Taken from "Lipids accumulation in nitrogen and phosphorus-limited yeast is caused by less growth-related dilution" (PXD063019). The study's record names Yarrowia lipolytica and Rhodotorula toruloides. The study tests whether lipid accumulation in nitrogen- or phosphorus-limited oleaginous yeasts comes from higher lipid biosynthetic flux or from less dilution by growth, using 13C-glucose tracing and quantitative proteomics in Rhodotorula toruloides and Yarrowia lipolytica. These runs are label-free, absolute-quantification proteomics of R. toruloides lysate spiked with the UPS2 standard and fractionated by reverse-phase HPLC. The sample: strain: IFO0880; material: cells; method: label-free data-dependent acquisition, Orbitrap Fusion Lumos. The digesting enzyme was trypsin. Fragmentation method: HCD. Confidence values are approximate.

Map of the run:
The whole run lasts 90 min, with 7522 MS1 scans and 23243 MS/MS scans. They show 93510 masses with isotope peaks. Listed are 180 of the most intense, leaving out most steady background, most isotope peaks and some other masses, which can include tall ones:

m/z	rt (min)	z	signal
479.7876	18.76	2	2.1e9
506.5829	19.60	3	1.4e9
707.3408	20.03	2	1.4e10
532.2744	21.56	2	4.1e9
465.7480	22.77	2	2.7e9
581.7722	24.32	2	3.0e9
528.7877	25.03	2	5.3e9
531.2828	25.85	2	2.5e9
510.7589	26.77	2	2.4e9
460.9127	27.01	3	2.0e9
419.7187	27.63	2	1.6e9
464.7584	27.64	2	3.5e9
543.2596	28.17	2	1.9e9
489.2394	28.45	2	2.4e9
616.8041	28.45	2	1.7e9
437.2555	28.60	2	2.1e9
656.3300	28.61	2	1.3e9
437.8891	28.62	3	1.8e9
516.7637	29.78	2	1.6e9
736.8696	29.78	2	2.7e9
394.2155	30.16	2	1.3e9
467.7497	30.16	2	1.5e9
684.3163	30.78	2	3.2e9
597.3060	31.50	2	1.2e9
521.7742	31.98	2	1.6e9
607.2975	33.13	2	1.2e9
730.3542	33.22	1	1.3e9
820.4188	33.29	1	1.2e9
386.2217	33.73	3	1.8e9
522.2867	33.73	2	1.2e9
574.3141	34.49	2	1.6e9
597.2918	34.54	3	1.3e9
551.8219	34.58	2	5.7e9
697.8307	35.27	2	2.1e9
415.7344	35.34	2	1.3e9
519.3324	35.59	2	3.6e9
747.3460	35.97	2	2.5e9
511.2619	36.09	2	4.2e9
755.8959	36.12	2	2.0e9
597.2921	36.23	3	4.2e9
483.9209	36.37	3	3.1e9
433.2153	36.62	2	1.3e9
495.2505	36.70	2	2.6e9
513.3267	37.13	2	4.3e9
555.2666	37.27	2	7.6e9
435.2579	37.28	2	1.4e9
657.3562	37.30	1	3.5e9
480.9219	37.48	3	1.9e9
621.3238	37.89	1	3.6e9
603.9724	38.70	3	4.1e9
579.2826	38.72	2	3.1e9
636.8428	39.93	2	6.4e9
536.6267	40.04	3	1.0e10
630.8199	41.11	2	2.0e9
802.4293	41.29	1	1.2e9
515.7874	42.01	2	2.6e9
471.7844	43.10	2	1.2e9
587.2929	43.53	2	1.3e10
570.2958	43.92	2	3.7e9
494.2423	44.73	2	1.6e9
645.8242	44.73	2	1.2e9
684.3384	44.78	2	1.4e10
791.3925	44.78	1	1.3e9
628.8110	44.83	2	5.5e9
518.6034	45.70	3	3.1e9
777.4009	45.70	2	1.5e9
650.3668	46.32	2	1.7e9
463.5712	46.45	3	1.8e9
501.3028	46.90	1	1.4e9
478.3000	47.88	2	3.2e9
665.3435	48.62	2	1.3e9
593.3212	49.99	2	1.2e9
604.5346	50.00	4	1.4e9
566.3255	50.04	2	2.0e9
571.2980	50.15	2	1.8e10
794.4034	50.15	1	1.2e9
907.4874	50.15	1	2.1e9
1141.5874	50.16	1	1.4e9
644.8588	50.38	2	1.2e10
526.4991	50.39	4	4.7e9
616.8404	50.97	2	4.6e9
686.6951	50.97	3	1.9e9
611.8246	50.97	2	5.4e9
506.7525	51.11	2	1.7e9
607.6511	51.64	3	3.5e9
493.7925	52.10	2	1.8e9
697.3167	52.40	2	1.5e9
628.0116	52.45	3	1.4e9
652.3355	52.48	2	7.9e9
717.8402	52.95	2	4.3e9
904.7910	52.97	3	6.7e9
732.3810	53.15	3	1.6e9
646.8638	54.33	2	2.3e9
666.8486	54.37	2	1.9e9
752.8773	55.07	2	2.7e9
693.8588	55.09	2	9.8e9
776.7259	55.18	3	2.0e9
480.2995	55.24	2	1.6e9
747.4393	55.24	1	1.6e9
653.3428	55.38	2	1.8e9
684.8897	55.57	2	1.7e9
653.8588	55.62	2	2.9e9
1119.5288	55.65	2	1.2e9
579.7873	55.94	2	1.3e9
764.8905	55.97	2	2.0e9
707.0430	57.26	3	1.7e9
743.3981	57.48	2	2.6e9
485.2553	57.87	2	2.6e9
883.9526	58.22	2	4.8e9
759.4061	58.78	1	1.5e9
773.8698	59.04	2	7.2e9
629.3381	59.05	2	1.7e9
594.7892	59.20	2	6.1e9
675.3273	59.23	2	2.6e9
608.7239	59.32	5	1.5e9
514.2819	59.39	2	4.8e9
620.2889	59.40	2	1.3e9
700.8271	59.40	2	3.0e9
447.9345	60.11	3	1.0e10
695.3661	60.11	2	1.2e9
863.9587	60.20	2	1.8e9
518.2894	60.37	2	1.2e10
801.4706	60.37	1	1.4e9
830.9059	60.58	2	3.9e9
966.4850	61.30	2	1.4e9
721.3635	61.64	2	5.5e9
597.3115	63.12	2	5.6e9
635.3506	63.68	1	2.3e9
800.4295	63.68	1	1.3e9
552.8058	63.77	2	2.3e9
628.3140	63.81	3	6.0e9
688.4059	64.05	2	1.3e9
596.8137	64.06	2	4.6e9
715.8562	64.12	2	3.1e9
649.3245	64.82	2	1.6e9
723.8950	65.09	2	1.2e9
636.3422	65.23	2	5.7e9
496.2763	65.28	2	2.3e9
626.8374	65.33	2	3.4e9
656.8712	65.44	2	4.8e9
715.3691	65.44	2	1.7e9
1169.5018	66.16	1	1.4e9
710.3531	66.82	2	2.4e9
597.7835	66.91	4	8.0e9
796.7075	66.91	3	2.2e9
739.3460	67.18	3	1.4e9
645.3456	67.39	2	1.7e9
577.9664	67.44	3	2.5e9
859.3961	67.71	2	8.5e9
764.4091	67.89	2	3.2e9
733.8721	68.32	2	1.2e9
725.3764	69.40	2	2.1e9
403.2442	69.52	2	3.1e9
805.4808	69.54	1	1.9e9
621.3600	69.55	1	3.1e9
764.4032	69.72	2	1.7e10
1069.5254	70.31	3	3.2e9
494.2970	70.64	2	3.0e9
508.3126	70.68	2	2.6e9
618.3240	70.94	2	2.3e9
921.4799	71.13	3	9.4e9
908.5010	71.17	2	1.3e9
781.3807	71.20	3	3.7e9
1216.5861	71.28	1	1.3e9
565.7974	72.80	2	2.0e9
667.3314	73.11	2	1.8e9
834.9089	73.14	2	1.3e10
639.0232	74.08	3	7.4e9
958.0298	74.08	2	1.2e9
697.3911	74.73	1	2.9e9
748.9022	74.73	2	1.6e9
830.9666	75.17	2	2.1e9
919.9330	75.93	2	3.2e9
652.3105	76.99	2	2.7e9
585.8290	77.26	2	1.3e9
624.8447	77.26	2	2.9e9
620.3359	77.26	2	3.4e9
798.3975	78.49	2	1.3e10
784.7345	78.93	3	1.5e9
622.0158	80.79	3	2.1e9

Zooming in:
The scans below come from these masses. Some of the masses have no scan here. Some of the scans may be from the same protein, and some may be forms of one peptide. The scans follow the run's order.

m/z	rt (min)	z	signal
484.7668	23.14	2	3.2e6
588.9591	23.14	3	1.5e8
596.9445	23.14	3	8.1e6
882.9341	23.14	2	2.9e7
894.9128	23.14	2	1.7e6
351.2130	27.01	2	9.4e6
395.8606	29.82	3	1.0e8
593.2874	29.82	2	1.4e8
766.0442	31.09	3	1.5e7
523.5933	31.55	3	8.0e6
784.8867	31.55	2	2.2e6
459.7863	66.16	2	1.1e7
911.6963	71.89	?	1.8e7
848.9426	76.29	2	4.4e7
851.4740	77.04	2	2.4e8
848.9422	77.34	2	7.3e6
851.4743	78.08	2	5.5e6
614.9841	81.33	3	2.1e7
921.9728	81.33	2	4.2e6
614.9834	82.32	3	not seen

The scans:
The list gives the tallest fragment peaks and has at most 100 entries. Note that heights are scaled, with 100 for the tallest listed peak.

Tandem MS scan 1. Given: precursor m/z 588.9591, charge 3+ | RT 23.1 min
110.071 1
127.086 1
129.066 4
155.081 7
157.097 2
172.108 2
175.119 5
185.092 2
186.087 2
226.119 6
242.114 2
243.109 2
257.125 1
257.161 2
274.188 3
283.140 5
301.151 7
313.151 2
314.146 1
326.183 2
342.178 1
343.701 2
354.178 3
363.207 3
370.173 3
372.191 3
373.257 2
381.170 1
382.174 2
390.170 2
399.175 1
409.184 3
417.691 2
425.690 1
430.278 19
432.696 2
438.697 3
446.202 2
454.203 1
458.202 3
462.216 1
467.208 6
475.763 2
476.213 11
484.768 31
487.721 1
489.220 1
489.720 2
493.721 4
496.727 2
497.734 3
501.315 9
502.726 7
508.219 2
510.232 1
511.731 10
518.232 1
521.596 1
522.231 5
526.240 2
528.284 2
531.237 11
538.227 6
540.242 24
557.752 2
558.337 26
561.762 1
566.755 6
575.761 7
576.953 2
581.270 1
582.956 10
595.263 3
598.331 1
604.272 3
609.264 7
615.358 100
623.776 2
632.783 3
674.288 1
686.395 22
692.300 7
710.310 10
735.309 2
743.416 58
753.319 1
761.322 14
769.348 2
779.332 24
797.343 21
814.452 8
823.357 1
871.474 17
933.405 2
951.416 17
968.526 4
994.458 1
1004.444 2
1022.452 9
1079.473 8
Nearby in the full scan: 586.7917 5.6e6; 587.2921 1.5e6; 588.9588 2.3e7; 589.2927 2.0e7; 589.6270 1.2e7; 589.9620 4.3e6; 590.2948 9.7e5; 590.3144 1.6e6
Fragment ions: 175.119 is y1 | 274.188 is y2 | 373.257 is y3 | 430.278 is y4 | 501.315 is y5 | 558.337 is y6 | 615.358 is y7 | 686.395 is y8 | 343.701 is y8^2+ | 743.416 is y9 | 814.452 is y10 | 871.474 is y11 | 968.526 is y12 | 484.768 is y12^2+ | 528.284 is y13^2+ | 185.092 is b2 | 409.184 is b4 | 538.227 is b5 | 609.264 is b6 | 710.310 is b7 | 797.343 is b8 | 399.175 is b8^2+ | 951.416 is b10 | 476.213 is b10^2+ | 1022.452 is b11 | 511.731 is b11^2+ | 1079.473 is b12 | 540.242 is b12^2+ | 575.761 is b13^2+ | 604.272 is b14^2+ | 632.783 is b15^2+ | 257.161 is y2-NH3 | 598.331 is y7-NH3 | 692.300 is b7-H2O | 779.332 is b8-H2O | 390.170 is b8-H2O^2+ | 438.697 is b9-H2O^2+ | 933.405 is b10-H2O | 467.208 is b10-H2O^2+ | 1004.444 is b11-H2O | 502.726 is b11-H2O^2+ | 531.237 is b12-H2O^2+ | 566.755 is b13-H2O^2+ | 595.263 is b14-H2O^2+ | 623.776 is b15-H2O^2+ | 157.097 is a2 | 510.232 is a5 | 581.270 is a6 | 769.348 is a8 | 994.458 is a11 | 582.956 is precursor-H2O^3+ | 127.086 is int. PG-CO | 129.066 is int. GA | 155.081 is int. PG | 186.087 is int. GAG | 226.119 is int. PGA | 242.114 is int. SPG | 243.109 is int. GAGG | 257.125 is int. GAGA | 283.140 is int. PGAG | 313.151 is int. SPGA | 354.178 is int. PGAGA | 522.231 is int. PSHEA | 110.071 is imm H
Candidates:
- SPSHEATSPGAGAGGAGVVR [secure, 99%]

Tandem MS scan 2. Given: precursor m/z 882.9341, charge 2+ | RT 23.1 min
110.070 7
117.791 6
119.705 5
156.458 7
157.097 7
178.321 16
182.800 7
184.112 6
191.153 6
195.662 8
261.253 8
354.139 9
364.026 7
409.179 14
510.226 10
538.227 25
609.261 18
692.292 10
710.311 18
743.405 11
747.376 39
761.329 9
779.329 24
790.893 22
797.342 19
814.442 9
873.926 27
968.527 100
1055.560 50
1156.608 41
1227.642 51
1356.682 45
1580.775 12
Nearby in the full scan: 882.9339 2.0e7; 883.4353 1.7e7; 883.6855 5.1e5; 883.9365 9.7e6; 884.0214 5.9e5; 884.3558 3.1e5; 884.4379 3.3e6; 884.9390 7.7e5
The same neutral mass as scan 1, in a different charge state and at about the same time. Shared peaks include scan 1's b4, b5, b6, b7, b8 and y12.
Fragment ions: 968.527 is y12 | 1055.560 is y13 | 1156.608 is y14 | 1227.642 is y15 | 1356.682 is y16 | 747.376 is y17^2+ | 1580.775 is y18 | 790.893 is y18^2+ | 409.179 is b4 | 538.227 is b5 | 609.261 is b6 | 710.311 is b7 | 797.342 is b8 | 692.292 is b7-H2O | 779.329 is b8-H2O | 157.097 is a2 | 510.226 is a5 | 873.926 is precursor-H2O^2+ | 354.139 is int. SHE | 110.070 is imm H
Candidates:
- SPSHEATSPGAGAGGAGVVR [probable, 90%]

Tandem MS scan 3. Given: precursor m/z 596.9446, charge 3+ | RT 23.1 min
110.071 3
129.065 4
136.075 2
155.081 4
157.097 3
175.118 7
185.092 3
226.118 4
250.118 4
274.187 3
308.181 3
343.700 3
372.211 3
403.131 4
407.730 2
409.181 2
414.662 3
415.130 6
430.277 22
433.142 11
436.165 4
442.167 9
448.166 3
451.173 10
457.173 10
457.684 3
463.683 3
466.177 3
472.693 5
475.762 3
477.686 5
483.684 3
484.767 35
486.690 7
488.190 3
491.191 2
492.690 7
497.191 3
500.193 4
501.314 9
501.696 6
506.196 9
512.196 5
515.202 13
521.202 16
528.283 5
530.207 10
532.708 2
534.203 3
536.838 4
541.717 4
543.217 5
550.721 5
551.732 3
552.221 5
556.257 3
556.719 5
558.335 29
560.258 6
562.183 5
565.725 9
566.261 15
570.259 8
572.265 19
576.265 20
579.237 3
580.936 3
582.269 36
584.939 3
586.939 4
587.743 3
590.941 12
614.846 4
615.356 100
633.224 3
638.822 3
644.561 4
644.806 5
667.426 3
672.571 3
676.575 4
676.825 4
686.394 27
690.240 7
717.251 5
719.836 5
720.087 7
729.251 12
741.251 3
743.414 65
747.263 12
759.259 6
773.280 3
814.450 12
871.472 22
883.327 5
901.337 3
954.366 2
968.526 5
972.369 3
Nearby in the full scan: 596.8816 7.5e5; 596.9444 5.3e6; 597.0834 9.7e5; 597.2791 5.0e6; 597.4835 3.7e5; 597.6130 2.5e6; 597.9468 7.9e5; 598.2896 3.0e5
Against scan 1, the neutral mass is about 23.96 Da heavier. Shared peaks include scan 1's y8, y8^2+, y9, y10, y11, y12, y12^2+ and y13^2+. Moved by the same mass, divided by the ion's charge: that scan's b5 to 562.183, b6 to 633.224, b10^2+ to 488.190, b12^2+ to 552.221, b13^2+ to 587.743.
Fragment ions: 175.118 is y1 | 274.187 is y2 | 430.277 is y4 | 501.314 is y5 | 558.335 is y6 | 615.356 is y7 | 308.181 is y7^2+ | 686.394 is y8 | 343.700 is y8^2+ | 743.414 is y9 | 372.211 is y9^2+ | 814.450 is y10 | 407.730 is y10^2+ | 871.472 is y11 | 968.526 is y12 | 484.767 is y12^2+ | 528.283 is y13^2+ | 185.092 is b2 | 409.181 is b4 | 562.183 is b5 | 633.224 is b6 | 488.190 is b10^2+ | 552.221 is b12^2+ | 587.743 is b13^2+ | 543.217 is b12-H2O^2+ | 157.097 is a2 | 590.941 is precursor-H2O^3+ | 129.065 is int. GA | 155.081 is int. PG | 226.118 is int. PGA | 110.071 is imm H
Candidates:
- SPSHEATSPGAGAGGAGVVR + an aluminium ion in place of three protons (+23.958 Da) (site open) [probable, 90%]

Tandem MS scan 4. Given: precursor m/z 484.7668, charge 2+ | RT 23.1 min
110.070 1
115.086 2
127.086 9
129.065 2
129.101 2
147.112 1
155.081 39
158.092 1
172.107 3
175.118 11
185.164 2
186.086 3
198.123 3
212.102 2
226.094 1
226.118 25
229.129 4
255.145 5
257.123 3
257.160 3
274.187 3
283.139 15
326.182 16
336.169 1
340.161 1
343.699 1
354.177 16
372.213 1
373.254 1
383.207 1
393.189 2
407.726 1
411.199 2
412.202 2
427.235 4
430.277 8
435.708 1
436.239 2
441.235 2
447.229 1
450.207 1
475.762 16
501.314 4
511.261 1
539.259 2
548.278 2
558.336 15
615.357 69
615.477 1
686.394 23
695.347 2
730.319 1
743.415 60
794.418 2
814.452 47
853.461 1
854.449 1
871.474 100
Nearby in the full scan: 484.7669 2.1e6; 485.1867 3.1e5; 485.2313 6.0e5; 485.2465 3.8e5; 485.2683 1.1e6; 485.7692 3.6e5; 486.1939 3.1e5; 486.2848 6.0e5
Against scan 1, this peptide measures about 796.34 Da lighter. The two peak together, so the shorter may have broken off the longer in the ion source. Recurring here: scan 1's y5, y6, y7, y8, y8^2+, y9, y10 and y11. Moved by the same mass: scan 1's b10 to 155.081 (b2 here), b11 to 226.118 (b3 here), b12 to 283.139 (b4 here).
Fragment ions: 175.118 is y1 | 274.187 is y2 | 373.254 is y3 | 430.277 is y4 | 501.314 is y5 | 558.336 is y6 | 615.357 is y7 | 686.394 is y8 | 343.699 is y8^2+ | 743.415 is y9 | 372.213 is y9^2+ | 814.452 is y10 | 407.726 is y10^2+ | 871.474 is y11 | 436.239 is y11^2+ | 155.081 is b2 | 226.118 is b3 | 283.139 is b4 | 354.177 is b5 | 411.199 is b6 | 539.259 is b8 | 695.347 is b10 | 794.418 is b11 | 158.092 is y1-NH3 | 257.160 is y2-NH3 | 854.449 is y11-NH3 | 336.169 is b5-H2O | 393.189 is b6-H2O | 450.207 is b7-H2O | 127.086 is a2 | 198.123 is a3 | 255.145 is a4 | 326.182 is a5 | 383.207 is a6 | 511.261 is a8 | 475.762 is precursor-H2O^2+ | 129.065 is int. GA | 186.086 is int. GAG | 257.123 is int. GAGA
Candidates:
- PGAGAGGAGVVR [secure, 99%]

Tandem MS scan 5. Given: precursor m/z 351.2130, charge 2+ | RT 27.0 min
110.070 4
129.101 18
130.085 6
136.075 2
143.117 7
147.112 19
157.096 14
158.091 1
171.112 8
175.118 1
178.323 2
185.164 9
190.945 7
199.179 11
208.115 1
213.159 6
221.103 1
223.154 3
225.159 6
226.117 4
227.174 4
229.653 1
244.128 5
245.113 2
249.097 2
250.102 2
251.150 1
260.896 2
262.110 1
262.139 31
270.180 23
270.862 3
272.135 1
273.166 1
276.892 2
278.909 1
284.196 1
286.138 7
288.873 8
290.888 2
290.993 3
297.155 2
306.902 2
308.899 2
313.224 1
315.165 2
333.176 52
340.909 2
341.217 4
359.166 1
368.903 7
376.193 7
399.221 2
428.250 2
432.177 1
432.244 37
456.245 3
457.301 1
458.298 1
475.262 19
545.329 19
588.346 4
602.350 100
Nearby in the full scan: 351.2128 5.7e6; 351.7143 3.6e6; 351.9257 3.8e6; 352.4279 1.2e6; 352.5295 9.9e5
Fragment ions: 147.112 is y1 | 262.139 is y2 | 333.176 is y3 | 432.244 is y4 | 545.329 is y5 | 273.166 is y5^2+ | 602.350 is y6 | 157.096 is b2 | 270.180 is b3 | 130.085 is y1-NH3 | 244.128 is y2-H2O | 245.113 is y2-NH3 | 315.165 is y3-H2O | 208.115 is y4-NH3^2+ | 129.101 is a2 | 143.117 is int. GL-CO | 171.112 is int. GL | 185.164 is int. LV-CO | 213.159 is int. LV | 284.196 is int. LVA | 286.138 is int. VAD | 341.217 is int. GLVA | 399.221 is int. LVAD
Candidates:
- VGLVADK [secure, 99%]

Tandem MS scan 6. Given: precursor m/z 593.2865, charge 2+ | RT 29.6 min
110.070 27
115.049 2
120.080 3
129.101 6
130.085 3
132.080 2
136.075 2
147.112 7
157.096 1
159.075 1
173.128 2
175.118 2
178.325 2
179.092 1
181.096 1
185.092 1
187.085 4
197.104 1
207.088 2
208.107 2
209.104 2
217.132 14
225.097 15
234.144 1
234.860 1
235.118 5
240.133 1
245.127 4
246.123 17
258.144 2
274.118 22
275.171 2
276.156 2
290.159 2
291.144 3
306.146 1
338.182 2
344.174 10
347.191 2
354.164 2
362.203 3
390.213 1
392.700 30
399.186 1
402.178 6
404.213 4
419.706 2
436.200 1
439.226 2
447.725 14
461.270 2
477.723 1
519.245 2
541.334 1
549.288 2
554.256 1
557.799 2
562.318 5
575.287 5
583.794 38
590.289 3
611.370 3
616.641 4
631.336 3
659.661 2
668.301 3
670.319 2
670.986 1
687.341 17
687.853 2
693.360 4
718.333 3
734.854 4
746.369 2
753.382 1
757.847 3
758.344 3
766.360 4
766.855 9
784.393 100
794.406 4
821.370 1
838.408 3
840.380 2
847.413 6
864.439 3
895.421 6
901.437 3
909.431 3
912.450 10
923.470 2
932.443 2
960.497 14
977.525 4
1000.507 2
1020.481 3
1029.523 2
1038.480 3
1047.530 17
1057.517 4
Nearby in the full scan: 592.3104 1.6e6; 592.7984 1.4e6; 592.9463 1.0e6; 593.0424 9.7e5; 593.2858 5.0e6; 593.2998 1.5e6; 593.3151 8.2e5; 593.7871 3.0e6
Fragment ions: 175.118 is y1 | 390.213 is y3 | 519.245 is y4 | 590.289 is y5 | 687.341 is y6 | 344.174 is y6^2+ | 784.393 is y7 | 392.700 is y7^2+ | 912.450 is y8 | 274.118 is b2 | 402.178 is b3 | 245.127 is y2-NH3 | 670.319 is y6-NH3 | 895.421 is y8-NH3 | 447.725 is y8-H2O^2+ | 246.123 is a2
Candidates:
- SWQPPAEQSR [secure, 99%]

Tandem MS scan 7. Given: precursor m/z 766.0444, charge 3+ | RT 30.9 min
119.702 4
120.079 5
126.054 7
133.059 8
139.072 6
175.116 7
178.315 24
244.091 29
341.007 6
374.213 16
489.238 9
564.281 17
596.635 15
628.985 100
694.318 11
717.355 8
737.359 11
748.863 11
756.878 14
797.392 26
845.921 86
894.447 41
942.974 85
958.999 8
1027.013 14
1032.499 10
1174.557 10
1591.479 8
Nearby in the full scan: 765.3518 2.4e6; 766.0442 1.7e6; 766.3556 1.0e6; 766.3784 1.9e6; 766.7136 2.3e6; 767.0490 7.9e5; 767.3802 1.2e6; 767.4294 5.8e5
Fragment ions: 175.116 is y1 | 717.355 is y7 | 748.863 is y15^2+ | 797.392 is y16^2+ | 845.921 is y17^2+ | 894.447 is y18^2+ | 942.974 is y19^2+ | 1027.013 is y21^2+ | 244.091 is b2
Candidates:
- DQPAPPPPPPKPDSSAPSSSSPR [probable, 90%]

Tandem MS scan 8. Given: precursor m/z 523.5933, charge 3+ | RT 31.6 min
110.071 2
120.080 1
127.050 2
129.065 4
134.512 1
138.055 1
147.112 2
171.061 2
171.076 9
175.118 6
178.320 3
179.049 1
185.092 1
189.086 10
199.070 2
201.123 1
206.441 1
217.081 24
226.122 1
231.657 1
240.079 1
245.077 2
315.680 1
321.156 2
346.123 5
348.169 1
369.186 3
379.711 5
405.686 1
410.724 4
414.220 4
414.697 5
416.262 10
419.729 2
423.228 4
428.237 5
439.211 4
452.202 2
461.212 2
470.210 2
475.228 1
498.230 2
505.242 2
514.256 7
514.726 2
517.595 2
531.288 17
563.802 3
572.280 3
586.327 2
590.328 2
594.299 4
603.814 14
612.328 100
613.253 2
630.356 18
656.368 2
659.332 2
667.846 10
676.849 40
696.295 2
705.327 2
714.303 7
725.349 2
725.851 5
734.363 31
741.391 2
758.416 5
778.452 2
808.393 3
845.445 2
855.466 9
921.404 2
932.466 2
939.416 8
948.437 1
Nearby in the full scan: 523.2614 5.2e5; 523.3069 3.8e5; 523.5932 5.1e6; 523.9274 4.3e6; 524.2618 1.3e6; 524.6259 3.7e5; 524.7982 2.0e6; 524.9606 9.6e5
Fragment ions: 175.118 is y1 | 416.262 is y3 | 531.288 is y4 | 630.356 is y5 | 315.680 is y5^2+ | 758.416 is y6 | 379.711 is y6^2+ | 855.466 is y7 | 428.237 is y7^2+ | 563.802 is y9^2+ | 612.328 is y10^2+ | 676.849 is y11^2+ | 734.363 is y12^2+ | 217.081 is b2 | 346.123 is b3 | 714.303 is b6 | 939.416 is b8 | 470.210 is b8^2+ | 514.256 is y4-NH3 | 741.391 is y6-NH3 | 603.814 is y10-NH3^2+ | 667.846 is y11-H2O^2+ | 725.851 is y12-NH3^2+ | 199.070 is b2-H2O | 696.295 is b6-H2O | 921.404 is b8-H2O | 189.086 is a2 | 517.595 is precursor-H2O^3+ | 245.077 is int. DE | 369.186 is int. PRD | 498.230 is int. DEPR | 594.299 is int. PRDPQ
Candidates:
- TDEPRDPQVDQLR [secure, 99%]

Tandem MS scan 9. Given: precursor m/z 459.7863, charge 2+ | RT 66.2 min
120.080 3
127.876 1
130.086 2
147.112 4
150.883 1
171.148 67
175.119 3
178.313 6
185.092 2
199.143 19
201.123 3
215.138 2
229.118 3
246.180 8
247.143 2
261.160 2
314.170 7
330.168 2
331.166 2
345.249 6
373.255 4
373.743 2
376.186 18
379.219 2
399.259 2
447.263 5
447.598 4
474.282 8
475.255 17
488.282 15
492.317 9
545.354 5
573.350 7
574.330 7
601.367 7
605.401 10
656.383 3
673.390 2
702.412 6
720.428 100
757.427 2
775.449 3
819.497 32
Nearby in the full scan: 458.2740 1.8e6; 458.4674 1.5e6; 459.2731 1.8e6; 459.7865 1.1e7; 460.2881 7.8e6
Fragment ions: 147.112 is y1 | 246.180 is y2 | 345.249 is y3 | 492.317 is y4 | 605.401 is y5 | 720.428 is y6 | 819.497 is y7 | 199.143 is b2 | 314.170 is b3 | 673.390 is b6 | 130.086 is y1-NH3 | 702.412 is y6-H2O | 171.148 is a2 | 201.123 is int. DI-CO | 229.118 is int. DI | 247.143 is int. FV | 261.160 is int. IF | 376.186 is int. DIF | 475.255 is int. VDIF | 120.080 is imm F
Candidates:
- VVDIFVVK [secure, 99%]

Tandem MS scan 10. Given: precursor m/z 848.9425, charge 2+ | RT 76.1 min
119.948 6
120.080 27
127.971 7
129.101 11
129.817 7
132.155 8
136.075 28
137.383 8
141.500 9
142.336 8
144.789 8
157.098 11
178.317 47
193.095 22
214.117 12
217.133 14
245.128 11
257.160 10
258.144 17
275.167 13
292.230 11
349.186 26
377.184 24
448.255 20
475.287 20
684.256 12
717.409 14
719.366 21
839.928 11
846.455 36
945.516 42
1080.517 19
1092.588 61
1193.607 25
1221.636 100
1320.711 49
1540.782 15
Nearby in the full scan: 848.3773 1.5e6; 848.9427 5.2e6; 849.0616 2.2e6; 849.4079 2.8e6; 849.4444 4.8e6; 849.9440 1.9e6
Fragment ions: 275.167 is y2 | 475.287 is y4 | 717.409 is y6 | 846.455 is y7 | 945.516 is y8 | 1092.588 is y9 | 1221.636 is y10 | 1320.711 is y11 | 1540.782 is y13 | 157.098 is b2 | 214.117 is b3 | 377.184 is b4 | 257.160 is y2-H2O | 258.144 is y2-NH3 | 129.101 is a2 | 349.186 is a4 | 839.928 is precursor-H2O^2+ | 120.080 is imm F | 136.075 is imm Y
Candidates:
- GVGYVEFVELETVQK [secure, 99%]

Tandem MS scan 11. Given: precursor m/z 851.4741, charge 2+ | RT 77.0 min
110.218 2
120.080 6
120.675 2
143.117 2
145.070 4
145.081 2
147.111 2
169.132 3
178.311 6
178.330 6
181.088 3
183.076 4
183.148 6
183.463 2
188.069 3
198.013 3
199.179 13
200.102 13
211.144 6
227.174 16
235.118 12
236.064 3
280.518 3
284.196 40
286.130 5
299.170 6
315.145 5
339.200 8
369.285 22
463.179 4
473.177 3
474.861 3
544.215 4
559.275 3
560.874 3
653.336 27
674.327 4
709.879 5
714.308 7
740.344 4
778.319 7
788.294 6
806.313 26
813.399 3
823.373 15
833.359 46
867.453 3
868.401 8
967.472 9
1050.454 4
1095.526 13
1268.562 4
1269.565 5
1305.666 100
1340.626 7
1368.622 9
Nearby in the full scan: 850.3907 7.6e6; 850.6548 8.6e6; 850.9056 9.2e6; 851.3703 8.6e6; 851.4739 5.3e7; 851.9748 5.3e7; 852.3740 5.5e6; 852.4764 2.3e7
Fragment ions: 147.111 is y1 | 740.344 is y6 | 868.401 is y7 | 967.472 is y8 | 1095.526 is y9 | 1305.666 is y11 | 653.336 is y11^2+ | 709.879 is y12^2+ | 227.174 is b2 | 284.196 is b3 | 559.275 is y5-H2O | 199.179 is a2 | 183.148 is int. IP-CO | 211.144 is int. IP | 339.200 is int. PIQ
Candidates:
- LLGIPIQVQYTEAEK [secure, 99%]

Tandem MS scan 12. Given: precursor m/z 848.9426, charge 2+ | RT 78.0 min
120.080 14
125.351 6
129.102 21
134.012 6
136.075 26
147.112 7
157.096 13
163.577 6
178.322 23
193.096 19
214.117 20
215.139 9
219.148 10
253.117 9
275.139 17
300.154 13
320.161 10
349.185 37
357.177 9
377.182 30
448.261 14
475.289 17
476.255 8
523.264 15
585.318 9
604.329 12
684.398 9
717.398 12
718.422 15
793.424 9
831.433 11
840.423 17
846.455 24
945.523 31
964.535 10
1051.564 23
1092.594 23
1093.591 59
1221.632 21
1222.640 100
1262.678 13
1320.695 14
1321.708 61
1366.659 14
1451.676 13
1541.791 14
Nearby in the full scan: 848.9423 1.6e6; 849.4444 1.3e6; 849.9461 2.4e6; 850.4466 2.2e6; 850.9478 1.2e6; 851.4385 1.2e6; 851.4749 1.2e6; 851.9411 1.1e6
The same precursor as scan 10, but 2 min later. Recurring here: scan 10's b3, b4, y4, y7, y8, y9, y10 and y11.
Fragment ions: 147.112 is y1 | 475.289 is y4 | 604.329 is y5 | 846.455 is y7 | 945.523 is y8 | 1092.594 is y9 | 1221.632 is y10 | 1320.695 is y11 | 157.096 is b2 | 214.117 is b3 | 377.182 is b4 | 476.255 is b5 | 129.102 is a2 | 349.185 is a4 | 840.423 is precursor-NH3^2+ | 320.161 is int. VGY | 120.080 is imm F | 136.075 is imm Y
Candidates:
- GVGYVEFVELETVQK [secure, 99%]

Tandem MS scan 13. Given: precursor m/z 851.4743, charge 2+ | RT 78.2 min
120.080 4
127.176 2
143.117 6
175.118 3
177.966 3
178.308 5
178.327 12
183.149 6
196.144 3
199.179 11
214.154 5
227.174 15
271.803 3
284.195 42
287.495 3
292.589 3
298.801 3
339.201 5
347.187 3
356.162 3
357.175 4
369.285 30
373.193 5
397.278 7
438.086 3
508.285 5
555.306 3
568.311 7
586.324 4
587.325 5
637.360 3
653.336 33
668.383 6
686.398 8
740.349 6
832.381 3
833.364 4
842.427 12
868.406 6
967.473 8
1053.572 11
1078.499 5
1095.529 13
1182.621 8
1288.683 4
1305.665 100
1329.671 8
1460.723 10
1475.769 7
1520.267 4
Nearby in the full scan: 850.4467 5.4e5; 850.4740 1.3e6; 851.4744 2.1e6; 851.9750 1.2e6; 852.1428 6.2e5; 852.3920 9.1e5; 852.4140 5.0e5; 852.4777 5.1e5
The same precursor as scan 11. The peaks in common include that scan's b2, b3, y6, y7, y8, y9, y11 and y11^2+.
Fragment ions: 347.187 is y3 | 740.349 is y6 | 868.406 is y7 | 967.473 is y8 | 1095.529 is y9 | 1305.665 is y11 | 653.336 is y11^2+ | 1475.769 is y13 | 227.174 is b2 | 284.195 is b3 | 397.278 is b4 | 1078.499 is y9-NH3 | 199.179 is a2 | 369.285 is a4 | 339.201 is int. PIQ
Candidates:
- LLGIPIQVQYTEAEK [secure, 99%]

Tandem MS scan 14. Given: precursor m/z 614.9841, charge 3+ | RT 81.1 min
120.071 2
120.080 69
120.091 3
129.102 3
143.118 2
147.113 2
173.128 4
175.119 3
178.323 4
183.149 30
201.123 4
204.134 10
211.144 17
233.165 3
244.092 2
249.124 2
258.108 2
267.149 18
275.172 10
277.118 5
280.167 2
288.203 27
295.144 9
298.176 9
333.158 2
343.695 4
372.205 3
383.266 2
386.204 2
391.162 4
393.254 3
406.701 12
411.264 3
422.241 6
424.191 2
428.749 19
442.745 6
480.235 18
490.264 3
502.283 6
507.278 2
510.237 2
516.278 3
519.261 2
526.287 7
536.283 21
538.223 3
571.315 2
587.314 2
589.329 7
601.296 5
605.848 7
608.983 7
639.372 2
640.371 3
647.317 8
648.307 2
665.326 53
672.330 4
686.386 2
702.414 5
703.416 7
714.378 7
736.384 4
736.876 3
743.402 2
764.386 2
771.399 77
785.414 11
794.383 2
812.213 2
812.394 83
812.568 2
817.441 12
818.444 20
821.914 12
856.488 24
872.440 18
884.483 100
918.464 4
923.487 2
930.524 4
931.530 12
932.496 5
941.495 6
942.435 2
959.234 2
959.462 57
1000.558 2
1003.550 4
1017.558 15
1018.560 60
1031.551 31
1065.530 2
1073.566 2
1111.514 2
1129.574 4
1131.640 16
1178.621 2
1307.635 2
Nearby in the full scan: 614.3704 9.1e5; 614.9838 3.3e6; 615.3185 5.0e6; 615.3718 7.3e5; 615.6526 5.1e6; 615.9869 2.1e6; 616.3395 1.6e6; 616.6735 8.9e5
Fragment ions: 147.113 is y1 | 204.134 is y2 | 275.172 is y3 | 422.241 is y4 | 536.283 is y5 | 665.326 is y6 | 812.394 is y7 | 406.701 is y7^2+ | 959.462 is y8 | 480.235 is y8^2+ | 1129.574 is y10 | 821.914 is y14^2+ | 872.440 is y15^2+ | 201.123 is b2 | 601.296 is b5 | 714.378 is b6 | 771.399 is b7 | 386.204 is b7^2+ | 884.483 is b8 | 442.745 is b8^2+ | 1031.551 is b9 | 516.278 is b9^2+ | 1178.621 is b10 | 129.102 is y1-H2O | 519.261 is y5-NH3 | 647.317 is y6-H2O | 794.383 is y7-H2O | 942.435 is y8-NH3 | 507.278 is b9-H2O^2+ | 173.128 is a2 | 686.386 is a6 | 743.402 is a7 | 856.488 is a8 | 608.983 is precursor-H2O^3+ | 244.092 is int. EN | 249.124 is int. FE-CO | 267.149 is int. FF-CO | 277.118 is int. FE | 295.144 is int. FF | 333.158 is int. NFA | 391.162 is int. FEN | 120.080 is imm F
Candidates:
- VTDRELGIFFENFAGK [secure, 99%]

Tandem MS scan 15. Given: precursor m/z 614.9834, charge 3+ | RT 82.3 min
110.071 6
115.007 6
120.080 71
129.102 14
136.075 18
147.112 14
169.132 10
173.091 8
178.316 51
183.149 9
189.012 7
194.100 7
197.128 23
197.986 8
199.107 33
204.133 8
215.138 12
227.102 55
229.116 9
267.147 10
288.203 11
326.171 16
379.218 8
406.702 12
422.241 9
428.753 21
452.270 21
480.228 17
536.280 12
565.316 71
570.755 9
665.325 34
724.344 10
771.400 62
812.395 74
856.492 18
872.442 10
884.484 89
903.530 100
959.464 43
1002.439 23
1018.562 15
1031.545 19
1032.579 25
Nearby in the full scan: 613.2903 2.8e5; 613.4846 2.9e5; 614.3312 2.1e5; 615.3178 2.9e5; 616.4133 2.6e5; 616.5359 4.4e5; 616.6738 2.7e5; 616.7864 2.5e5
The same precursor as scan 14. The peaks in common include scan 14's y4, y5, y6, y7, y7^2+, y8, y8^2+ and y15^2+.
Fragment ions: 147.112 is y1 | 204.133 is y2 | 422.241 is y4 | 536.280 is y5 | 665.325 is y6 | 812.395 is y7 | 406.702 is y7^2+ | 959.464 is y8 | 480.228 is y8^2+ | 872.442 is y15^2+ | 771.400 is b7 | 884.484 is b8 | 1031.545 is b9 | 129.102 is y1-H2O | 856.492 is a8 | 120.080 is imm F
Candidates:
- VTDRELGIFFENFAGK [secure, 99%]

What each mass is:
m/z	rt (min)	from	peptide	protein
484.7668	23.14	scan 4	PGAGAGGAGVVR	CUE domain-containing protein (A0A0K3CHN6)
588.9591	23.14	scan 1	SPSHEATSPGAGAGGAGVVR	CUE domain-containing protein (A0A0K3CHN6)
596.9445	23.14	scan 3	SPSHEATSPGAGAGGAGVVR with an aluminium ion in place of three protons (+23.958 Da) (unlocalised)	CUE domain-containing protein (A0A0K3CHN6)
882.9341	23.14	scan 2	SPSHEATSPGAGAGGAGVVR	CUE domain-containing protein (A0A0K3CHN6)
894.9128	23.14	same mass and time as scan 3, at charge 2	SPSHEATSPGAGAGGAGVVR with an aluminium ion in place of three protons (+23.958 Da) (unlocalised)	CUE domain-containing protein (A0A0K3CHN6)
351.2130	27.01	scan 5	VGLVADK	BY PROTMAP: gi|472583548|gb|EMS21181.1| RNA splicing factor Pad-1 [Rhodosporidium toruloides NP11] gi|647396909|emb|CDR39598.1| RHTO0S04e06898g1_1 [Rhodosporidium toruloides] (A0A0K3C6Z3)
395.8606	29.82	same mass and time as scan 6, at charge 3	SWQPPAEQSR	CUE domain-containing protein (A0A0K3CHN6)
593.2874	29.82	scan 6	SWQPPAEQSR	CUE domain-containing protein (A0A0K3CHN6)
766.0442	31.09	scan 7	DQPAPPPPPPKPDSSAPSSSSPR	CUE domain-containing protein (A0A0K3CHN6)
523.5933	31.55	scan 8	TDEPRDPQVDQLR	CUE domain-containing protein (A0A0K3CHN6)
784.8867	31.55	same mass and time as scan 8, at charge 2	TDEPRDPQVDQLR	CUE domain-containing protein (A0A0K3CHN6)
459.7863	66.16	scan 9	VVDIFVVK	BY PROTMAP: gi|472583548|gb|EMS21181.1| RNA splicing factor Pad-1 [Rhodosporidium toruloides NP11] gi|647396909|emb|CDR39598.1| RHTO0S04e06898g1_1 [Rhodosporidium toruloides] (A0A0K3C6Z3)
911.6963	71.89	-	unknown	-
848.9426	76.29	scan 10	GVGYVEFVELETVQK	BY PROTMAP: gi|472583548|gb|EMS21181.1| RNA splicing factor Pad-1 [Rhodosporidium toruloides NP11] gi|647396909|emb|CDR39598.1| RHTO0S04e06898g1_1 [Rhodosporidium toruloides] (A0A0K3C6Z3)
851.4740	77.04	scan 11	LLGIPIQVQYTEAEK	BY PROTMAP: gi|472583548|gb|EMS21181.1| RNA splicing factor Pad-1 [Rhodosporidium toruloides NP11] gi|647396909|emb|CDR39598.1| RHTO0S04e06898g1_1 [Rhodosporidium toruloides] (A0A0K3C6Z3)
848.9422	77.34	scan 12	GVGYVEFVELETVQK	BY PROTMAP: gi|472583548|gb|EMS21181.1| RNA splicing factor Pad-1 [Rhodosporidium toruloides NP11] gi|647396909|emb|CDR39598.1| RHTO0S04e06898g1_1 [Rhodosporidium toruloides] (A0A0K3C6Z3)
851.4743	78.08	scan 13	LLGIPIQVQYTEAEK	BY PROTMAP: gi|472583548|gb|EMS21181.1| RNA splicing factor Pad-1 [Rhodosporidium toruloides NP11] gi|647396909|emb|CDR39598.1| RHTO0S04e06898g1_1 [Rhodosporidium toruloides] (A0A0K3C6Z3)
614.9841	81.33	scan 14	VTDRELGIFFENFAGK	BY PROTMAP: gi|472583548|gb|EMS21181.1| RNA splicing factor Pad-1 [Rhodosporidium toruloides NP11] gi|647396909|emb|CDR39598.1| RHTO0S04e06898g1_1 [Rhodosporidium toruloides] (A0A0K3C6Z3)
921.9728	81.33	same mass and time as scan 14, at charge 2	VTDRELGIFFENFAGK	BY PROTMAP: gi|472583548|gb|EMS21181.1| RNA splicing factor Pad-1 [Rhodosporidium toruloides NP11] gi|647396909|emb|CDR39598.1| RHTO0S04e06898g1_1 [Rhodosporidium toruloides] (A0A0K3C6Z3)
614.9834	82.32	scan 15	VTDRELGIFFENFAGK	BY PROTMAP: gi|472583548|gb|EMS21181.1| RNA splicing factor Pad-1 [Rhodosporidium toruloides NP11] gi|647396909|emb|CDR39598.1| RHTO0S04e06898g1_1 [Rhodosporidium toruloides] (A0A0K3C6Z3)

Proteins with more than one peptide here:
- Scans 1, 2, 3, 4, 6, 7 and 8: 5 peptides of CUE domain-containing protein (FGENESH: predicted gene_7.246, A0A0K3CHN6). These scans cover residues 56-68, 181-190, 248-270 and 365-384 of its 412 residues.
- Scans 5, 9, 10, 11, 12, 13, 14 and 15: 5 peptides of BY PROTMAP: gi|472583548|gb|EMS21181.1| RNA splicing factor Pad-1 [Rhodosporidium toruloides NP11] gi|647396909|emb|CDR39598.1| RHTO0S04e06898g1_1 [Rhodosporidium toruloides] (FGENESH: predicted gene_1.278, A0A0K3C6Z3). These scans cover residues 184-199, 216-230, 239-253, 345-351 and 450-457 of its 506 residues.